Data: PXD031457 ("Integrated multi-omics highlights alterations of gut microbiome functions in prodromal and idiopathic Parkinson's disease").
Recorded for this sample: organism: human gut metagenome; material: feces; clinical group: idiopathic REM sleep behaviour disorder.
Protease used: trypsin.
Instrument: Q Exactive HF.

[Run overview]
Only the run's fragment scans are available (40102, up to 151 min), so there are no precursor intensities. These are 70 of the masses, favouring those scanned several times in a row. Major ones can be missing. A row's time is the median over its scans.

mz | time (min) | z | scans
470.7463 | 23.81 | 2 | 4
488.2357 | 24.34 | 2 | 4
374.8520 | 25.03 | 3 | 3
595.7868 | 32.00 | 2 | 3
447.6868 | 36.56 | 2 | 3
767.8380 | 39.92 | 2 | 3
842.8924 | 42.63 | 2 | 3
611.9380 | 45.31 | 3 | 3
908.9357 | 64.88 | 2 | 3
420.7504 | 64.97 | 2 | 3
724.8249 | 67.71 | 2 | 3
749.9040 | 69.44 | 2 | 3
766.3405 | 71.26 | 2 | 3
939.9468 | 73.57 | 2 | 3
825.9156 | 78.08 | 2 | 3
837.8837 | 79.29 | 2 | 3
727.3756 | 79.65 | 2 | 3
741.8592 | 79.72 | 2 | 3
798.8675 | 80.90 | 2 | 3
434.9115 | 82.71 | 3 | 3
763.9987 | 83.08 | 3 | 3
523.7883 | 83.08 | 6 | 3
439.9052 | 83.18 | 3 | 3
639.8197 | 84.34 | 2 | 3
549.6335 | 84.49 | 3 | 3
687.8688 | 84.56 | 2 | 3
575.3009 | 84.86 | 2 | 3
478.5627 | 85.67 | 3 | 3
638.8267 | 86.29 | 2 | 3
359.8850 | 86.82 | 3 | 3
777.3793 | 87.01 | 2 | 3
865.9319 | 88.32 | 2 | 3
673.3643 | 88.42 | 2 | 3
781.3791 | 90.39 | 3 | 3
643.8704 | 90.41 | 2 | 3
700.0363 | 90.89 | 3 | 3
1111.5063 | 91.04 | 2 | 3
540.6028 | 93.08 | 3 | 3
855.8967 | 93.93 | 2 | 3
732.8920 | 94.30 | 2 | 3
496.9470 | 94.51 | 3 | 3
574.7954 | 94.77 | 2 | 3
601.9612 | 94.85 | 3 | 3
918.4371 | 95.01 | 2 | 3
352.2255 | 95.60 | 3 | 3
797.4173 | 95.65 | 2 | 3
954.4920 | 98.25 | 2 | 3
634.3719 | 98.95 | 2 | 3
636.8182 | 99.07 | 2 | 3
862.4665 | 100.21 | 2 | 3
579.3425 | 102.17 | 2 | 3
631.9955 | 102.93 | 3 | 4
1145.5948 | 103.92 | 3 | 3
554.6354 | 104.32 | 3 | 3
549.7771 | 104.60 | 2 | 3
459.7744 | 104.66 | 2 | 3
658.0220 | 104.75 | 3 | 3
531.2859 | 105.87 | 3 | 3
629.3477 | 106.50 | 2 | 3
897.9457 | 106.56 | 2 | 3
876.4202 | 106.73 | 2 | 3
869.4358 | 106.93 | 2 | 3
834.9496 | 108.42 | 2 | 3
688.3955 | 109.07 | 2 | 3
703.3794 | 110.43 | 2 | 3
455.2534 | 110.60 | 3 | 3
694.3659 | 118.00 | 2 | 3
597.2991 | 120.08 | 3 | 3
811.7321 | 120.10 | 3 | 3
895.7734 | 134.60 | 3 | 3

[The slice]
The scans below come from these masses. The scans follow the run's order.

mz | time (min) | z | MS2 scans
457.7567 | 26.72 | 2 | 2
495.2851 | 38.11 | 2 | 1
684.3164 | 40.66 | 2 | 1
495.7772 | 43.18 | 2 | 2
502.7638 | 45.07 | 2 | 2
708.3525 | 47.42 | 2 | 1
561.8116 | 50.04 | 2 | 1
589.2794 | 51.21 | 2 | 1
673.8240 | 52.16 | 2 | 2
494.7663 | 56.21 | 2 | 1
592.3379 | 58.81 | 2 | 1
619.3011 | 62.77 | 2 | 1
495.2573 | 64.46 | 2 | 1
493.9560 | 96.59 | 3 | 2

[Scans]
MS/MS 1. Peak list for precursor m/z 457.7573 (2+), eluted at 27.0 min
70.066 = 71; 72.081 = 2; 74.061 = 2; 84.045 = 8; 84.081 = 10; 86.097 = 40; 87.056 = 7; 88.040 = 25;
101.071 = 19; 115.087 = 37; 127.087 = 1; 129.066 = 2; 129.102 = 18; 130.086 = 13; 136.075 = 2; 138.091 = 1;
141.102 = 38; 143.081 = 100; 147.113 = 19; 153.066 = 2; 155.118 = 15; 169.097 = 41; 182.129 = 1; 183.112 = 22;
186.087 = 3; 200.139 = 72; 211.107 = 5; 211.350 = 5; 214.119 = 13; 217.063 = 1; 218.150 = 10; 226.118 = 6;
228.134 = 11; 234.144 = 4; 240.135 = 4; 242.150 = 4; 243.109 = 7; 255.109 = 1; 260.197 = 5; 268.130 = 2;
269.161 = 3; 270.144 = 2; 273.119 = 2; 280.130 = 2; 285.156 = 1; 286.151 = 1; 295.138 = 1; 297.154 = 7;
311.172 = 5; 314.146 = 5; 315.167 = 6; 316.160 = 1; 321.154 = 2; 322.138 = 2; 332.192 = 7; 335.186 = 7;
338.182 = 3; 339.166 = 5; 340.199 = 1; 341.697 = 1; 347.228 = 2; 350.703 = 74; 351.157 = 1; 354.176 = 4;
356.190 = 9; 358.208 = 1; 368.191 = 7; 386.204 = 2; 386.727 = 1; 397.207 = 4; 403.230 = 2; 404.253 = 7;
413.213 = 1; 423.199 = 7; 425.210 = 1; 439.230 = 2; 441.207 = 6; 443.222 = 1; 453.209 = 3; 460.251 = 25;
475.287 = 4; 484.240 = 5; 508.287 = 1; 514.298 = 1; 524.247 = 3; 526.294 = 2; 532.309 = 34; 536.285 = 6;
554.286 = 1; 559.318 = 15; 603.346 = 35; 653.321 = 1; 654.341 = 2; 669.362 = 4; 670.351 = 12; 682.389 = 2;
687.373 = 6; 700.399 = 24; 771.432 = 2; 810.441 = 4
Matched peaks: imm. P = 70.066, imm. K-NH3 = 84.081, imm. L/I = 86.097, internal AG-CO = 101.071, a(2) = 115.087, internal AG = 129.066, y(1)-H2O = 129.102, y(1)-NH3 = 130.086, internal AP-CO = 141.102, b(2) = 143.081, y(1) = 147.113, internal AP = 169.097, internal GAG = 186.087, b(3) = 214.119, internal PAG = 226.118, internal AAP = 240.135, y(2) = 260.197, internal GAGS = 273.119, internal APAG = 297.154, b(4) = 311.172, y(8)-H2O++ = 341.697, y(3) = 347.228, y(8)++ = 350.703, internal PAGAG = 354.176, y(4) = 404.253, b(6) = 439.230, internal PAGAGS = 441.207, y(5) = 475.287, y(6)-H2O = 514.298, y(6) = 532.309, y(7) = 603.346, y(8)-H2O = 682.389, y(8) = 700.399, y(9) = 771.432
Sequence: AAAPAGAGSIK at M+1
Certainty: 0.90

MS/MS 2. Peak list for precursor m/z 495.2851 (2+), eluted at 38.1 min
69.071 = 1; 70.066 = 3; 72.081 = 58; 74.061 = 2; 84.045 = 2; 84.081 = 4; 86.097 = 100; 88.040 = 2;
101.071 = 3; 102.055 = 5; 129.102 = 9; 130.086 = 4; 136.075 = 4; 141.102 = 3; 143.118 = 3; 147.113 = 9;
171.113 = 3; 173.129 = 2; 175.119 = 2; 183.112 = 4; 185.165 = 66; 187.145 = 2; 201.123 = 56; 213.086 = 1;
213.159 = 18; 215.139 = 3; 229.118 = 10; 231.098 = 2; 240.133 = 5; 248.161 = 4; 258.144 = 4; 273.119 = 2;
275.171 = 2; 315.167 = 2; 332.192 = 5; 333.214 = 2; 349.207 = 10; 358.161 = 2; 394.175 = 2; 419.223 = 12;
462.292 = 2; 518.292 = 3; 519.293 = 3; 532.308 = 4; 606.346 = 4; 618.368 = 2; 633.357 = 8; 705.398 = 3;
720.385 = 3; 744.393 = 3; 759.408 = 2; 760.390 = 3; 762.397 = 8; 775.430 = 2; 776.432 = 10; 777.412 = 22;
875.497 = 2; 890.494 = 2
Matched peaks: imm. V = 72.081, imm. T = 74.061, imm. K-NH3 = 84.081, imm. L/I = 86.097, y(1)-H2O = 129.102, y(1)-NH3 = 130.086, internal LG-CO = 143.118, y(1) = 147.113, internal LG = 171.113, internal SL-CO = 173.129, internal SL-H2O = 183.112, a(2) = 185.165, internal LT-CO = 187.145, internal SL = 201.123, b(2) = 213.159, internal LT = 215.139, internal GSL-H2O = 240.133, y(2) = 248.161, internal GSL = 258.144, y(3) = 349.207, y(4) = 462.292, y(6) = 606.346, y(7) = 720.385, y(8)-H2O = 759.408, y(8)-NH3 = 760.390, y(8) = 777.412, y(9) = 890.494
Sequence: VLGNGSLTTK
Certainty: 0.99

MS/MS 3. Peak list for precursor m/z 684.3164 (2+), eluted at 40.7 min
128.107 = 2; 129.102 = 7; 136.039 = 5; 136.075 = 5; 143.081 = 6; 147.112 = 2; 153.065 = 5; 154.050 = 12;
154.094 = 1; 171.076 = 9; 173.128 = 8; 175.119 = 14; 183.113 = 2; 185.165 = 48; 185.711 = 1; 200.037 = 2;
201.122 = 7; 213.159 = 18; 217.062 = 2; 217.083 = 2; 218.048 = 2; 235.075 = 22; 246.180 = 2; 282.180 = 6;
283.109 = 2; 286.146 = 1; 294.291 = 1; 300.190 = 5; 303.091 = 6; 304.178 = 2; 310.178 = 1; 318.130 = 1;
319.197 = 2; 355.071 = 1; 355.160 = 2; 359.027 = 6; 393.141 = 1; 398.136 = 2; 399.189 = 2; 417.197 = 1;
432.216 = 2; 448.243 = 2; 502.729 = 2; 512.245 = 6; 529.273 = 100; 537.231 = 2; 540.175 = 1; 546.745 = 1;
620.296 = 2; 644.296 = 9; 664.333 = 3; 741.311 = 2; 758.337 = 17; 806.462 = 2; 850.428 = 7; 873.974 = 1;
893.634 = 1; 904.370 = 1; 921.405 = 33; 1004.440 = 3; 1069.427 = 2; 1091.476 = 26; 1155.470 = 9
Matched peaks: imm. Y = 136.075, internal LS-CO = 173.128, y(1) = 175.119, internal LS-H2O = 183.113, a(2) = 185.165, internal LS = 201.122, b(2) = 213.159, internal SM[Oxidation]-H2O = 217.062, internal SM[Oxidation] = 235.075, b(3)-H2O = 282.180, y(2)-NH3 = 286.146, b(3) = 300.190, internal PEQ = 355.160, internal YND = 393.141, internal SM[Oxidation]Y = 398.136, y(3) = 432.216, y(4)-NH3 = 512.245, y(4) = 529.273, internal M[Oxidation]YND = 540.175, y(5) = 644.296, y(6)-NH3 = 741.311, y(6) = 758.337, y(7)-NH3 = 904.370, y(7) = 921.405, y(8)-CH4SO = 1004.440, y(9)-CH4SO = 1091.476, y(9) = 1155.470
Sequence: VLSM[Oxidation]YNDPEQR
Certainty: 0.99

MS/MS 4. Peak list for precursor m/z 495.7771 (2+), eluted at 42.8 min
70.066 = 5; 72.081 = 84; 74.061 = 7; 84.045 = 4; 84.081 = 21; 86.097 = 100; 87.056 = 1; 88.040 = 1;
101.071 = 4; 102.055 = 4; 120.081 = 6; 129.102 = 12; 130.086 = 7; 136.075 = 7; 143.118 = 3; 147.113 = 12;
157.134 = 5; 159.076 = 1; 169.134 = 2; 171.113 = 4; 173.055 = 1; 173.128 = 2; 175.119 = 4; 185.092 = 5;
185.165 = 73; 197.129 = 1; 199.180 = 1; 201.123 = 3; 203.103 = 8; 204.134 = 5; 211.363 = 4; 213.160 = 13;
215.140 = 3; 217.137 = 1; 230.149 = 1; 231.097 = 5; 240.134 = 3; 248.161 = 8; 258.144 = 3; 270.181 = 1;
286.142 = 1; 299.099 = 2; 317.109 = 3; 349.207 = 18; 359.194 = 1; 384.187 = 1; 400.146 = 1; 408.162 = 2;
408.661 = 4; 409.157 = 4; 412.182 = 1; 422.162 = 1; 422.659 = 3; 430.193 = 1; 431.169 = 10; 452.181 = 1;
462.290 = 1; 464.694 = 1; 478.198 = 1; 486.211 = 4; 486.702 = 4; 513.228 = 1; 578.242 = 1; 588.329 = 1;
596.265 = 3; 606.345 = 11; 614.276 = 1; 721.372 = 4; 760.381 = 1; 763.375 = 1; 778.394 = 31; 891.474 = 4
Relative to scan 2, this peptide measures about 0.98 Da heavier. Shared peaks include scan 2's b(2), y(1), y(2), y(3), y(4) and y(6). Moved by the same mass: scan 2's y(7) to 721.372, y(8) to 778.394, y(9) to 891.474.
Matched peaks: imm. V = 72.081, imm. T = 74.061, imm. K-NH3 = 84.081, imm. L/I = 86.097, y(1)-H2O = 129.102, y(1)-NH3 = 130.086, internal LG-CO = 143.118, y(1) = 147.113, internal LG = 171.113, internal GN[Deamidated] = 173.055, internal SL-CO = 173.128, internal TT-H2O = 185.092, a(2) = 185.165, internal LT-H2O = 197.129, internal SL = 201.123, internal TT = 203.103, b(2) = 213.160, internal LT = 215.140, y(2)-H2O = 230.149, internal GSL-H2O = 240.134, y(2) = 248.161, internal GSL = 258.144, b(3) = 270.181, internal LGN[Deamidated] = 286.142, internal GN[Deamidated]GS = 317.109, y(3) = 349.207, internal GSLT = 359.194, y(4) = 462.290, y(6)-H2O = 588.329, y(6) = 606.345, y(7) = 721.372, y(8)-H2O = 760.381, y(8) = 778.394, y(9) = 891.474
Sequence: VLGN[Deamidated]GSLTTK
Certainty: 0.99

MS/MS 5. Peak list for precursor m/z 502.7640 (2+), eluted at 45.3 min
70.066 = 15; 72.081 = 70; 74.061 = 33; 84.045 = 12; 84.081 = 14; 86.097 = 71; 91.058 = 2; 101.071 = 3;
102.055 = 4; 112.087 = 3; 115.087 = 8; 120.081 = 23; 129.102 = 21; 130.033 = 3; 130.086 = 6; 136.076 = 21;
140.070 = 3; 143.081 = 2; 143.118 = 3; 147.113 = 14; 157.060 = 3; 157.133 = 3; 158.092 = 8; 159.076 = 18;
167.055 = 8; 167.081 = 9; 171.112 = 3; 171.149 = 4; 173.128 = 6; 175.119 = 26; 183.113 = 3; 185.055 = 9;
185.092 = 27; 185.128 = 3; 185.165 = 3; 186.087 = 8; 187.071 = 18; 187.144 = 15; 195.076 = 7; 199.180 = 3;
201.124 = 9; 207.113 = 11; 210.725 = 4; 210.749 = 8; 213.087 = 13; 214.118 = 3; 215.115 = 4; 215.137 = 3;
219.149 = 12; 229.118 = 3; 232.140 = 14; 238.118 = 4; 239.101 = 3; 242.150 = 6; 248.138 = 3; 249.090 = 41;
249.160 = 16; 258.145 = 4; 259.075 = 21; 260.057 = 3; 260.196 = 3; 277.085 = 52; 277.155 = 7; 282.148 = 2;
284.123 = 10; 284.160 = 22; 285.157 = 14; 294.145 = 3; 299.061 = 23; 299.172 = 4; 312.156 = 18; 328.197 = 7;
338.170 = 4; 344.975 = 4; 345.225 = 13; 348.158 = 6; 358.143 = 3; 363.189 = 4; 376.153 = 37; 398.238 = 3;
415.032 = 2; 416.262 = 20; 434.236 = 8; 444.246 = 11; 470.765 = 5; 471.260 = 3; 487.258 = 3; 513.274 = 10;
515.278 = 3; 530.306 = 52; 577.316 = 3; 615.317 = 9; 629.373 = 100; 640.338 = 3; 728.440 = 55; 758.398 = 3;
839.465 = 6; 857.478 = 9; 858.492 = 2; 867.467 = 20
Matched peaks: imm. V = 72.081, imm. E-H2O = 84.045, imm. L/I = 86.097, imm. E = 102.055, imm. R-NH3 = 112.087, internal LG-CO = 143.118, internal AL-CO = 157.133, y(1)-NH3 = 158.092, internal LG = 171.112, y(1) = 175.119, internal AL = 185.128, internal NA = 186.087, internal EV-CO = 201.124, b(2)-CH4SO = 213.087, internal VN = 214.118, y(2)-NH3 = 215.115, internal EV = 229.118, y(2) = 232.140, internal ALG = 242.150, a(2) = 249.090, b(2)-H2O = 259.075, b(2) = 277.085, internal VNA = 285.157, internal NAL = 299.172, b(3)-CH4SO = 312.156, y(3)-NH3 = 328.197, y(3) = 345.225, a(3) = 348.158, b(3)-H2O = 358.143, b(3) = 376.153, internal VNAL = 398.238, y(4) = 416.262, prec-CH4SO++ = 470.765, y(5)-NH3 = 513.274, y(5) = 530.306, y(6) = 629.373, y(7) = 728.440, y(8)-H2O = 839.465, y(8) = 857.478
Sequence: M[Oxidation]EVVNALGR
Certainty: 0.99

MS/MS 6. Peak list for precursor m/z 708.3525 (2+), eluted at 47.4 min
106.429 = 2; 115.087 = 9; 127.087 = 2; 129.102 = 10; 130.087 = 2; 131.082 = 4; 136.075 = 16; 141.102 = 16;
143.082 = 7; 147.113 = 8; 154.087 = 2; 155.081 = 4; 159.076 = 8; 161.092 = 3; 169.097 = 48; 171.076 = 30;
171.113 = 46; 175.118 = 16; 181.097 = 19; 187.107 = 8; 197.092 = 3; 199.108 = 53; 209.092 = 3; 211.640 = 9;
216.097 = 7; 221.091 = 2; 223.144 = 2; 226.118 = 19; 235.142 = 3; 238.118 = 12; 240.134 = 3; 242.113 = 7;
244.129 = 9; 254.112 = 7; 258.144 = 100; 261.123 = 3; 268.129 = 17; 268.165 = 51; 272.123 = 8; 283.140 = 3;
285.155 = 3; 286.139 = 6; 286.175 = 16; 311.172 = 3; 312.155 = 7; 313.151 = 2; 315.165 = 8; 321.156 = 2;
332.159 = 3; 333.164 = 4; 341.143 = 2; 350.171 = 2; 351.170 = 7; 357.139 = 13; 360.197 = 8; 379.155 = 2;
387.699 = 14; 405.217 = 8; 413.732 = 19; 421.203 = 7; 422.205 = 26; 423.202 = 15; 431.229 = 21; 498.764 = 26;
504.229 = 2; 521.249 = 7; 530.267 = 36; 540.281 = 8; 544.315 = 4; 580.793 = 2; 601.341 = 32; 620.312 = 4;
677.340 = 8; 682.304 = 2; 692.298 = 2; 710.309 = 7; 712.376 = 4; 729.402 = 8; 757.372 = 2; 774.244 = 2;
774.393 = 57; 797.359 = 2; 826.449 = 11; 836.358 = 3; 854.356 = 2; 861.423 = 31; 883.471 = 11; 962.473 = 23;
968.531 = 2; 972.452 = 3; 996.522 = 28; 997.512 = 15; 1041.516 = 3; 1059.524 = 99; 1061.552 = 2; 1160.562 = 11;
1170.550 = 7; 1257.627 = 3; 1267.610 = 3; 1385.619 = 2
Matched peaks: a(2) = 131.082, b(2) = 159.076, y(1) = 175.118, b(3)-H2O = 238.118, internal SPG = 242.113, internal PTS-H2O = 268.129, internal PTS = 286.139, y(7)++ = 387.699, y(4)-NH3 = 504.229, y(4) = 521.249, y(10)++ = 530.267, y(11)++ = 580.793, y(5) = 620.312, y(6) = 677.340, y(7)-NH3 = 757.372, y(7) = 774.393, y(8) = 861.423, y(9) = 962.473, y(10)-H2O = 1041.516, y(10) = 1059.524, y(11) = 1160.562, y(12) = 1257.627
Sequence: GTPTPTSPGVC[Carbamidomethyl]SVR
Certainty: 0.99

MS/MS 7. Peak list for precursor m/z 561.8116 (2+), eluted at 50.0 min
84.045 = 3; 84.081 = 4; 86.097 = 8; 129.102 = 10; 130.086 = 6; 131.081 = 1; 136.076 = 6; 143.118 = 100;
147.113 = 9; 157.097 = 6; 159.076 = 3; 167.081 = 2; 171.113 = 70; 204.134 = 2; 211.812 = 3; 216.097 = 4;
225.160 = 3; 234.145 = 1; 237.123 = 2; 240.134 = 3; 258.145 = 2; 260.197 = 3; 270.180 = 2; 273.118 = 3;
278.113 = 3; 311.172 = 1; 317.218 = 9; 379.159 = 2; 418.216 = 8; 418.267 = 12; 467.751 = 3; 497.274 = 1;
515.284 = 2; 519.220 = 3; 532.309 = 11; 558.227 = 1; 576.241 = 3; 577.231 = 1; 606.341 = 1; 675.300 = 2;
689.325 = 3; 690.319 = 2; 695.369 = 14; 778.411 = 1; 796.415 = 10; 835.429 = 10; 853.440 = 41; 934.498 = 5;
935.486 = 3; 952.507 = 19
Matched peaks: imm. K-NH3 = 84.081, imm. L/I = 86.097, y(1)-H2O = 129.102, y(1)-NH3 = 130.086, internal GT-CO = 131.081, imm. Y = 136.076, a(2) = 143.118, y(1) = 147.113, internal VG = 157.097, internal GT = 159.076, b(2) = 171.113, internal NT = 216.097, y(5)-NH3++ = 258.145, y(2) = 260.197, b(3) = 270.180, internal NTG = 273.118, internal YN = 278.113, y(3) = 317.218, internal TYN = 379.159, y(8)-H2O++ = 418.216, y(4) = 418.267, y(9)-H2O++ = 467.751, y(5)-NH3 = 515.284, y(5) = 532.309, y(6) = 695.369, y(7)-H2O = 778.411, y(7) = 796.415, y(8)-H2O = 835.429, y(8) = 853.440, y(9)-H2O = 934.498, y(9)-NH3 = 935.486, y(9) = 952.507
Sequence: AVVGTYNTGIK
Certainty: 0.99

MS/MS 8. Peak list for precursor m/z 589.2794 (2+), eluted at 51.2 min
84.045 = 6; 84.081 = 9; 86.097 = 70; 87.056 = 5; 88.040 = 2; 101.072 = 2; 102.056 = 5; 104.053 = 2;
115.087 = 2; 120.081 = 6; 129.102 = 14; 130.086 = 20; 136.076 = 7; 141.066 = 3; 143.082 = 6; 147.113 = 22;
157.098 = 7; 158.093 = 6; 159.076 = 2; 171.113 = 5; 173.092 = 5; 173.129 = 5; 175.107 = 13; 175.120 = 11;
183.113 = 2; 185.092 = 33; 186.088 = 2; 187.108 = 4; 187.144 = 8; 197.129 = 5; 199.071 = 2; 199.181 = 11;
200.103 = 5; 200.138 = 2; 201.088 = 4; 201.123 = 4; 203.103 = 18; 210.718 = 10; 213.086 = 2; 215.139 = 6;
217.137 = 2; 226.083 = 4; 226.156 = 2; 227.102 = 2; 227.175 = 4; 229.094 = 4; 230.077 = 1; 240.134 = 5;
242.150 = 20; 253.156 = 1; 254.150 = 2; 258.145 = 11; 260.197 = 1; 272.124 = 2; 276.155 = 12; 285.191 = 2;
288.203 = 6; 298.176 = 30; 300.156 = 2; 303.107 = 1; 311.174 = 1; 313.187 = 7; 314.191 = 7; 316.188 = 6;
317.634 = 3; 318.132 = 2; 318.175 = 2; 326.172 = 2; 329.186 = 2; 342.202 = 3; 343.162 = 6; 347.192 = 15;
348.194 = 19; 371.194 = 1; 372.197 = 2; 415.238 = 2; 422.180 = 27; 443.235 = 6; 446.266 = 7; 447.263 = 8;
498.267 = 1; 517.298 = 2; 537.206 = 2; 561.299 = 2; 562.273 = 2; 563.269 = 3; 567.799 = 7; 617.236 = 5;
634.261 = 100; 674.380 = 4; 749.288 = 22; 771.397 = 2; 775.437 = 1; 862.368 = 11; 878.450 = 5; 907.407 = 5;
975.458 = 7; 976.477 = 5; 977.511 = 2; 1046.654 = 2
Matched peaks: imm. L/I = 86.097, imm. D = 88.040, y(1)-NH3 = 158.093, a(2) = 175.107, y(1) = 175.120, b(2)-H2O = 185.092, internal TL-CO = 187.144, internal TL-H2O = 197.129, internal LL-CO = 199.181, b(2) = 203.103, internal DP = 213.086, internal TL = 215.139, internal LL = 227.175, b(3)-H2O = 298.176, b(3) = 316.188, y(5)++ = 317.634, internal LDP = 326.172, internal LLD = 342.202, y(3) = 422.180, y(4) = 537.206, y(5)-NH3 = 617.236, y(5) = 634.261, y(6) = 749.288, y(7) = 862.368, y(8) = 975.458
Sequence: TTLLDPDSC[Carbamidomethyl]R
Certainty: 0.99

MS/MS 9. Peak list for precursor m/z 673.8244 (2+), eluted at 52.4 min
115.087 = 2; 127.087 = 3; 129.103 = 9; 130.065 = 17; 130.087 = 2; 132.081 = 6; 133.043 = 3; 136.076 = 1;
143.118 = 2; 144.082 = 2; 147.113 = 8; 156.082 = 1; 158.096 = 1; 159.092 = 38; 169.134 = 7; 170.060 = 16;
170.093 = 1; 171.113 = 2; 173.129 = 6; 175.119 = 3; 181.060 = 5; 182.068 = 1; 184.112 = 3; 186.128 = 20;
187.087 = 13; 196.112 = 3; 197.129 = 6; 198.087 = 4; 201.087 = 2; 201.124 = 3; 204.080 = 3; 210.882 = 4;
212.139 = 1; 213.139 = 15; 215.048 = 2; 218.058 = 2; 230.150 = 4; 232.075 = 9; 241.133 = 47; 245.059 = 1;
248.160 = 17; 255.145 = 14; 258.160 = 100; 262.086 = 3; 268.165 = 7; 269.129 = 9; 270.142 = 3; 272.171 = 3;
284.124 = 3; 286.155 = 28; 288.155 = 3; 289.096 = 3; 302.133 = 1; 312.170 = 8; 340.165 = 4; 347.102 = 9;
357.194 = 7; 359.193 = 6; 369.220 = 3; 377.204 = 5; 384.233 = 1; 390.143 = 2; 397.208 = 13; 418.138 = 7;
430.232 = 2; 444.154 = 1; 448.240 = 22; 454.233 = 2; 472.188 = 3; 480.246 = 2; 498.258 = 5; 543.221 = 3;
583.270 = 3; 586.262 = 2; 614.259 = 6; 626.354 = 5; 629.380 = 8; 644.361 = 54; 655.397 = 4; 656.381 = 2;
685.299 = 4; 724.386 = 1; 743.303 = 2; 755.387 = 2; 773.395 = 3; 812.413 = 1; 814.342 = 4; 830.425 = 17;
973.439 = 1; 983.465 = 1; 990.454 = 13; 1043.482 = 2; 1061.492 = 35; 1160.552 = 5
Matched peaks: y(1)-H2O = 129.103, y(1)-NH3 = 130.087, imm. C(cam) = 133.043, internal VA-CO = 143.118, y(1) = 147.113, imm. W = 159.092, internal PV-CO = 169.134, internal VA = 171.113, internal PV = 197.129, internal AE = 201.087, internal AC[Carbamidomethyl]-CO = 204.080, internal C[Carbamidomethyl]G = 218.058, y(2)-H2O = 230.150, internal AC[Carbamidomethyl] = 232.075, y(2) = 248.160, a(2) = 258.160, internal PVA = 268.165, internal GEP = 284.124, b(2) = 286.155, internal AC[Carbamidomethyl]G = 289.096, internal AET = 302.133, internal C[Carbamidomethyl]GE = 347.102, b(3) = 357.194, y(3)-H2O = 359.193, y(3) = 377.204, internal EPVA = 397.208, internal AC[Carbamidomethyl]GE = 418.138, y(4)-H2O = 430.232, internal C[Carbamidomethyl]GEP = 444.154, y(4) = 448.240, internal PVAET = 498.258, y(6)-H2O = 626.354, y(6) = 644.361, y(7)-H2O = 755.387, y(8)-H2O = 812.413, y(8) = 830.425, y(9) = 990.454, y(10)-H2O = 1043.482, y(10) = 1061.492, y(11) = 1160.552
Sequence: WVAC[Carbamidomethyl]GEPVAETK
Certainty: 0.99

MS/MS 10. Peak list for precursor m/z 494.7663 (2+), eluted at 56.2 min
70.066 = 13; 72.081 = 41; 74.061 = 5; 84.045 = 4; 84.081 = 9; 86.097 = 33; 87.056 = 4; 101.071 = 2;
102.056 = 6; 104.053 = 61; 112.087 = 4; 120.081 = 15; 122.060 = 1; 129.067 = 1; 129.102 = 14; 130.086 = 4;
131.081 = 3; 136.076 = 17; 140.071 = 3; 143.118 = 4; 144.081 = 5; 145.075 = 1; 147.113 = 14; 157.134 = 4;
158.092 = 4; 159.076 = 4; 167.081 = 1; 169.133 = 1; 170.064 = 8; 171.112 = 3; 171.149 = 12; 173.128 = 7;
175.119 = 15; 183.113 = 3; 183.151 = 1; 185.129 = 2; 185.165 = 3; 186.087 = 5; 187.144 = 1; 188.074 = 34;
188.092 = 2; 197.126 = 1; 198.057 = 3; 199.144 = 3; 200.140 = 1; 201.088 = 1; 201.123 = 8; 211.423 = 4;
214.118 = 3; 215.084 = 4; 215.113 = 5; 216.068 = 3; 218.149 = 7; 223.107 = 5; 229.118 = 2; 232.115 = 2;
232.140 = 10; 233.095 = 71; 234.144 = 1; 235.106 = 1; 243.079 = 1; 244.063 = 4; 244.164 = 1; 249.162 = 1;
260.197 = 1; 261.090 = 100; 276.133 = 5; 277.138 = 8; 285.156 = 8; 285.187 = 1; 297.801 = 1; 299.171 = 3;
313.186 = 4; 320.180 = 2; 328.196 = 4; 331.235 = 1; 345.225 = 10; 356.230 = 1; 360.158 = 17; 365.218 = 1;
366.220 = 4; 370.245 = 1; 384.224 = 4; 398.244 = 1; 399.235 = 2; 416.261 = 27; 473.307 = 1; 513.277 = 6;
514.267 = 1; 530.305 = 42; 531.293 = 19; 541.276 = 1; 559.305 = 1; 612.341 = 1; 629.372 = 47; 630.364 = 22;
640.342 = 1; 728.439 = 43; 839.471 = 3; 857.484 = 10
Compared with scan 5, the neutral mass is about 16.00 Da lighter. Shared peaks include that scan's y(1), y(2), y(3), y(4), y(5), y(6), y(7) and y(8). Shifted by that mass: scan 5's b(2) to 261.090, b(3) to 360.158.
Matched peaks: imm. V = 72.081, imm. E-H2O = 84.045, imm. L/I = 86.097, imm. N = 87.056, imm. E = 102.056, imm. M = 104.053, imm. R-NH3 = 112.087, internal LG-CO = 143.118, internal AL-CO = 157.134, y(1)-NH3 = 158.092, internal LG = 171.112, internal VV-CO = 171.149, y(1) = 175.119, internal AL = 185.129, internal NA = 186.087, internal VV = 199.144, internal EV-CO = 201.123, internal VN = 214.118, y(2)-NH3 = 215.113, internal EV = 229.118, y(2) = 232.140, a(2) = 233.095, b(2)-H2O = 243.079, b(2) = 261.090, internal VNA = 285.156, internal NAL = 299.171, internal VVN = 313.186, y(3)-NH3 = 328.196, y(3) = 345.225, b(3) = 360.158, internal VVNA = 384.224, y(4)-NH3 = 399.235, y(4) = 416.261, y(5)-NH3 = 513.277, y(5) = 530.305, y(6)-NH3 = 612.341, y(6) = 629.372, y(7) = 728.439, y(8)-H2O = 839.471, y(8) = 857.484
Sequence: MEVVNALGR
Certainty: 0.99

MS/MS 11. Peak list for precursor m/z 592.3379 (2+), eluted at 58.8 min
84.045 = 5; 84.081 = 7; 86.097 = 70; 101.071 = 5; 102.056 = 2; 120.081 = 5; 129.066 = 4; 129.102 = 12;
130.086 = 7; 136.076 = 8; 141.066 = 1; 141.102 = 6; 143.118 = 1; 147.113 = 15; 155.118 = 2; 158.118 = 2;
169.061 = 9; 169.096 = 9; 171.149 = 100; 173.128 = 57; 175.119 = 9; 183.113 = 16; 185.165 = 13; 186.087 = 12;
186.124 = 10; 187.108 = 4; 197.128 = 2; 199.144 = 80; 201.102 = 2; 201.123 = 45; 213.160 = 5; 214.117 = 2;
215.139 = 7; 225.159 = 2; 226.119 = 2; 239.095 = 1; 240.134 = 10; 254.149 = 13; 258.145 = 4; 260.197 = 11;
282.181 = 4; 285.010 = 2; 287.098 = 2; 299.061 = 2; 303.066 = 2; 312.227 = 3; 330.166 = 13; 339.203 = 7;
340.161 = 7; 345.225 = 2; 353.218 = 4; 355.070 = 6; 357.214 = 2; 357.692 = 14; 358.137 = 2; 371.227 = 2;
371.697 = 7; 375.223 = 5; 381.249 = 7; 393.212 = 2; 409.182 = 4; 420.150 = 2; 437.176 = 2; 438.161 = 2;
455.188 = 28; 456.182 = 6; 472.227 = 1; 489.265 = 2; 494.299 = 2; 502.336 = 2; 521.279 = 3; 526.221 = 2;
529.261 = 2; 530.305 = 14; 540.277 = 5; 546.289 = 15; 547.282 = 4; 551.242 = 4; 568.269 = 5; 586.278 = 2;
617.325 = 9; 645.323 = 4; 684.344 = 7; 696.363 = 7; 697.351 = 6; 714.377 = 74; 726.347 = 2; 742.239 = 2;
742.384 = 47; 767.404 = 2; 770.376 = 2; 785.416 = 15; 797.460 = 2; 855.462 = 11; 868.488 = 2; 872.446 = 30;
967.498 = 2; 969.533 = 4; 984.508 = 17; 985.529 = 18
Matched peaks: imm. K-NH3 = 84.081, imm. L/I = 86.097, internal AG-CO = 101.071, internal AG = 129.066, y(1)-H2O = 129.102, y(1)-NH3 = 130.086, internal AP-CO = 141.102, y(1) = 147.113, internal AP = 169.096, a(2) = 171.149, internal IS-CO = 173.128, internal IS-H2O = 183.113, internal VI-CO = 185.165, b(2) = 199.144, internal IS = 201.123, internal VI = 213.160, internal PAG = 226.119, internal APA = 240.134, y(2) = 260.197, internal GND = 287.098, b(3) = 312.227, internal PAGN = 340.161, y(3)-H2O = 357.214, y(7)++ = 357.692, internal AGND = 358.137, internal VISA = 371.227, y(3) = 375.223, b(4)-H2O = 381.249, y(8)++ = 393.212, internal PAGND = 455.188, y(4) = 489.265, y(5)-NH3 = 529.261, y(5) = 546.289, internal PAGNDL = 568.269, y(6) = 617.325, y(7)-H2O = 696.363, y(7)-NH3 = 697.351, y(7) = 714.377, y(8)-H2O = 767.404, y(8) = 785.416, y(9) = 872.446, y(10) = 985.529
Sequence: VVISAPAGNDLK
Certainty: 0.99

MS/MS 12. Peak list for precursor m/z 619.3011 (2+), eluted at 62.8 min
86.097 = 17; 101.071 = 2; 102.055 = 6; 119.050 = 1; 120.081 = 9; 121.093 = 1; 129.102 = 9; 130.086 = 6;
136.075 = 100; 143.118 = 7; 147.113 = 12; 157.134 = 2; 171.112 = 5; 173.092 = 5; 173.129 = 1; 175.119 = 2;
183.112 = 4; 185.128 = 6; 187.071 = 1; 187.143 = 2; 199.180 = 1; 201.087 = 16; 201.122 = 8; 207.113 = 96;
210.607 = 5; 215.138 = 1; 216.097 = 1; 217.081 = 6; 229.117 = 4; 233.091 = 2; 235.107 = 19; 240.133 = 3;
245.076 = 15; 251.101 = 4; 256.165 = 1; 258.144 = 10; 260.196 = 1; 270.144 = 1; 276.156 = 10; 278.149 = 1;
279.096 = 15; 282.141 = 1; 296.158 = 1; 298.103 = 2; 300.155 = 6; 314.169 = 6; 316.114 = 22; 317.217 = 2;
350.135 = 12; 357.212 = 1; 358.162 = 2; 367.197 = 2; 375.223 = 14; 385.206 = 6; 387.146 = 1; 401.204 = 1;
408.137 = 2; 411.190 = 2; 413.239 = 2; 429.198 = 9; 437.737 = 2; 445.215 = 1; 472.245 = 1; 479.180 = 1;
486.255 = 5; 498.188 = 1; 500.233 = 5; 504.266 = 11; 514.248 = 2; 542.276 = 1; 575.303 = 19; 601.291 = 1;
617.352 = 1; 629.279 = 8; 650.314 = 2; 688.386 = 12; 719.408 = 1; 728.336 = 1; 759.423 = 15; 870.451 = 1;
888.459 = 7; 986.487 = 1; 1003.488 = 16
Matched peaks: imm. L/I = 86.097, imm. E = 102.055, y(1)-H2O = 129.102, y(1)-NH3 = 130.086, imm. Y = 136.075, y(1) = 147.113, internal AL-CO = 157.134, internal EA-CO = 173.092, internal AL = 185.128, internal EA = 201.087, internal EV-CO = 201.122, a(2) = 207.113, internal DE-CO = 217.081, internal EV = 229.117, b(2) = 235.107, internal DE = 245.076, internal YD-CO = 251.101, internal ALA = 256.165, y(2)-H2O = 258.144, y(2) = 276.156, internal YD = 279.096, internal EAL-H2O = 296.158, internal DEA-H2O = 298.103, internal AEV = 300.155, internal EAL = 314.169, internal DEA = 316.114, b(3) = 350.135, y(3)-H2O = 357.212, internal EVE = 358.162, y(3) = 375.223, internal EALA = 385.206, internal YDE = 408.137, internal LAEV = 413.239, internal DEAL = 429.198, b(4) = 479.180, y(4)-H2O = 486.255, y(4) = 504.266, y(5) = 575.303, y(6) = 688.386, y(7) = 759.423, y(8)-H2O = 870.451, y(8) = 888.459, y(9) = 1003.488
Sequence: AYDEALAEVEK
Certainty: 0.99

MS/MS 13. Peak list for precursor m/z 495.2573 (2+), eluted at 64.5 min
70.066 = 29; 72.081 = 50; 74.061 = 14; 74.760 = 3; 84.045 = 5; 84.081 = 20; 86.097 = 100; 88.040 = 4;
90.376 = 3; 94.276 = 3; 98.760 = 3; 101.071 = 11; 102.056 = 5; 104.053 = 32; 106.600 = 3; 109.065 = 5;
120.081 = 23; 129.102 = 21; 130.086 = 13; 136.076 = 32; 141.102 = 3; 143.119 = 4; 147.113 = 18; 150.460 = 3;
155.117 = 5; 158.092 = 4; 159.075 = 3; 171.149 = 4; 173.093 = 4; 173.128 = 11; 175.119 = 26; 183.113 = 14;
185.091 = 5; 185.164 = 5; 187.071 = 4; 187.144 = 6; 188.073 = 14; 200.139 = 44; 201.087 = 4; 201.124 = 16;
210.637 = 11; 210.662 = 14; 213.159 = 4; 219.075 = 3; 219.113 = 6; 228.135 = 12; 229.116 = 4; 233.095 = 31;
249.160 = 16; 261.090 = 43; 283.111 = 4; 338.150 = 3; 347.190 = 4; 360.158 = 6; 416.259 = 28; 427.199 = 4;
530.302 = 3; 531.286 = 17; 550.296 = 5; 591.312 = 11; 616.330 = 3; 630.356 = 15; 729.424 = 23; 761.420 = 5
Relative to scan 10, the neutral mass is about 0.98 Da heavier. Shared peaks include scan 10's b(2), b(3), y(1) and y(4). Shifted by that mass: scan 10's y(5) to 531.286, y(6) to 630.356, y(7) to 729.424.
Matched peaks: imm. V = 72.081, imm. E-H2O = 84.045, imm. L/I = 86.097, imm. E = 102.056, imm. M = 104.053, y(1)-NH3 = 158.092, internal N[Deamidated]A-CO = 159.075, y(1) = 175.119, internal N[Deamidated]A = 187.071, internal EV-CO = 201.124, internal EV = 229.116, a(2) = 233.095, b(2) = 261.090, b(3) = 360.158, y(4) = 416.259, y(5) = 531.286, y(6) = 630.356, y(7) = 729.424
Sequence: MEVVN[Deamidated]ALGR
Certainty: 0.90
Could also be: EMVVQVER (confidence 0.05)
Different peptides fit this precursor.

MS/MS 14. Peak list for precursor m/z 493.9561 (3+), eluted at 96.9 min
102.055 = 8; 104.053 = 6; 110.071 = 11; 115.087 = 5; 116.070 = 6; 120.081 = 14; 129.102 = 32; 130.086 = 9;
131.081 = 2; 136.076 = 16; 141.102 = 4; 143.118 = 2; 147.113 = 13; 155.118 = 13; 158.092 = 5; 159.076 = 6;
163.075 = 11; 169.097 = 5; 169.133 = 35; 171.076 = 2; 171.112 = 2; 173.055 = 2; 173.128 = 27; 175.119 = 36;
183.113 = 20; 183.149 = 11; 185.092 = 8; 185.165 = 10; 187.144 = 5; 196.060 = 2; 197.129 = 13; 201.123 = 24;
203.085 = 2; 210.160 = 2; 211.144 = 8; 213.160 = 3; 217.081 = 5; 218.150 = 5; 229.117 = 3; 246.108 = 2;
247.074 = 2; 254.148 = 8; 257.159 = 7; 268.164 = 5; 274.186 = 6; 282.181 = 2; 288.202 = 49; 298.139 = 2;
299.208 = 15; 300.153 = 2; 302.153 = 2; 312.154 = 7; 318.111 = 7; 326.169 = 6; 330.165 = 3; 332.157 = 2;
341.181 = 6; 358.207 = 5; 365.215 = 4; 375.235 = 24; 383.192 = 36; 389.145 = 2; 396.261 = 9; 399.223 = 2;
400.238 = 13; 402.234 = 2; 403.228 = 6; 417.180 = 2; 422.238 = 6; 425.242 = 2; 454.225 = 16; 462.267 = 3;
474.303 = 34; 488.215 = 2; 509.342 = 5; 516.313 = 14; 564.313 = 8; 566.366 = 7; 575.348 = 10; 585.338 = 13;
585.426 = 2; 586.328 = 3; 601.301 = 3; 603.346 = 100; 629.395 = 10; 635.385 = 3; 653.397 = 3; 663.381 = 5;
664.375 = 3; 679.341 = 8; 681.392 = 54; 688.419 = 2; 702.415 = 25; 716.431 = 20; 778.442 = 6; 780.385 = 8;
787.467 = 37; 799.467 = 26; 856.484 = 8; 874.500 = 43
Matched peaks: imm. E = 102.055, b(3)-H2O++ = 141.102, y(1)-NH3 = 158.092, y(1) = 175.119, b(2)-H2O = 210.160, b(2)-NH3 = 211.144, y(2)-NH3 = 257.159, internal VAP = 268.164, y(2) = 274.186, b(3)-NH3 = 282.181, b(3) = 299.208, internal DPV = 312.154, internal PVE = 326.169, internal EVT = 330.165, y(3)-NH3 = 358.207, y(3) = 375.235, internal PLGD = 383.192, b(4) = 396.261, y(7)++ = 400.238, internal PVEV = 425.242, y(4) = 474.303, b(5) = 509.342, b(6) = 566.366, y(5)-H2O = 585.338, y(5) = 603.346, a(7) = 653.397, b(7)-H2O = 663.381, b(7) = 681.392, y(6) = 702.415, b(8) = 778.442, y(7) = 799.467
Sequence: KVAPLGDPVEVTVR
Certainty: 0.99

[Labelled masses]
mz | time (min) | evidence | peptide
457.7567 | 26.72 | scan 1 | AAAPAGAGSIK at M+1
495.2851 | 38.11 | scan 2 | VLGNGSLTTK
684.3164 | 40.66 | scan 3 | VLSM[Oxidation]YNDPEQR
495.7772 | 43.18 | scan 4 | VLGN[Deamidated]GSLTTK
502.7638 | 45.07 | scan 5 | M[Oxidation]EVVNALGR
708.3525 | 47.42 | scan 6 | GTPTPTSPGVC[Carbamidomethyl]SVR
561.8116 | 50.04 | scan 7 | AVVGTYNTGIK
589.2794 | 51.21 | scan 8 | TTLLDPDSC[Carbamidomethyl]R
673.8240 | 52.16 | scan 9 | WVAC[Carbamidomethyl]GEPVAETK
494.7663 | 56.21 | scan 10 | MEVVNALGR
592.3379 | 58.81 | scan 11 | VVISAPAGNDLK
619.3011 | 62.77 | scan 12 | AYDEALAEVEK
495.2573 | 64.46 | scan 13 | MEVVN[Deamidated]ALGR
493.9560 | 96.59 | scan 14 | KVAPLGDPVEVTVR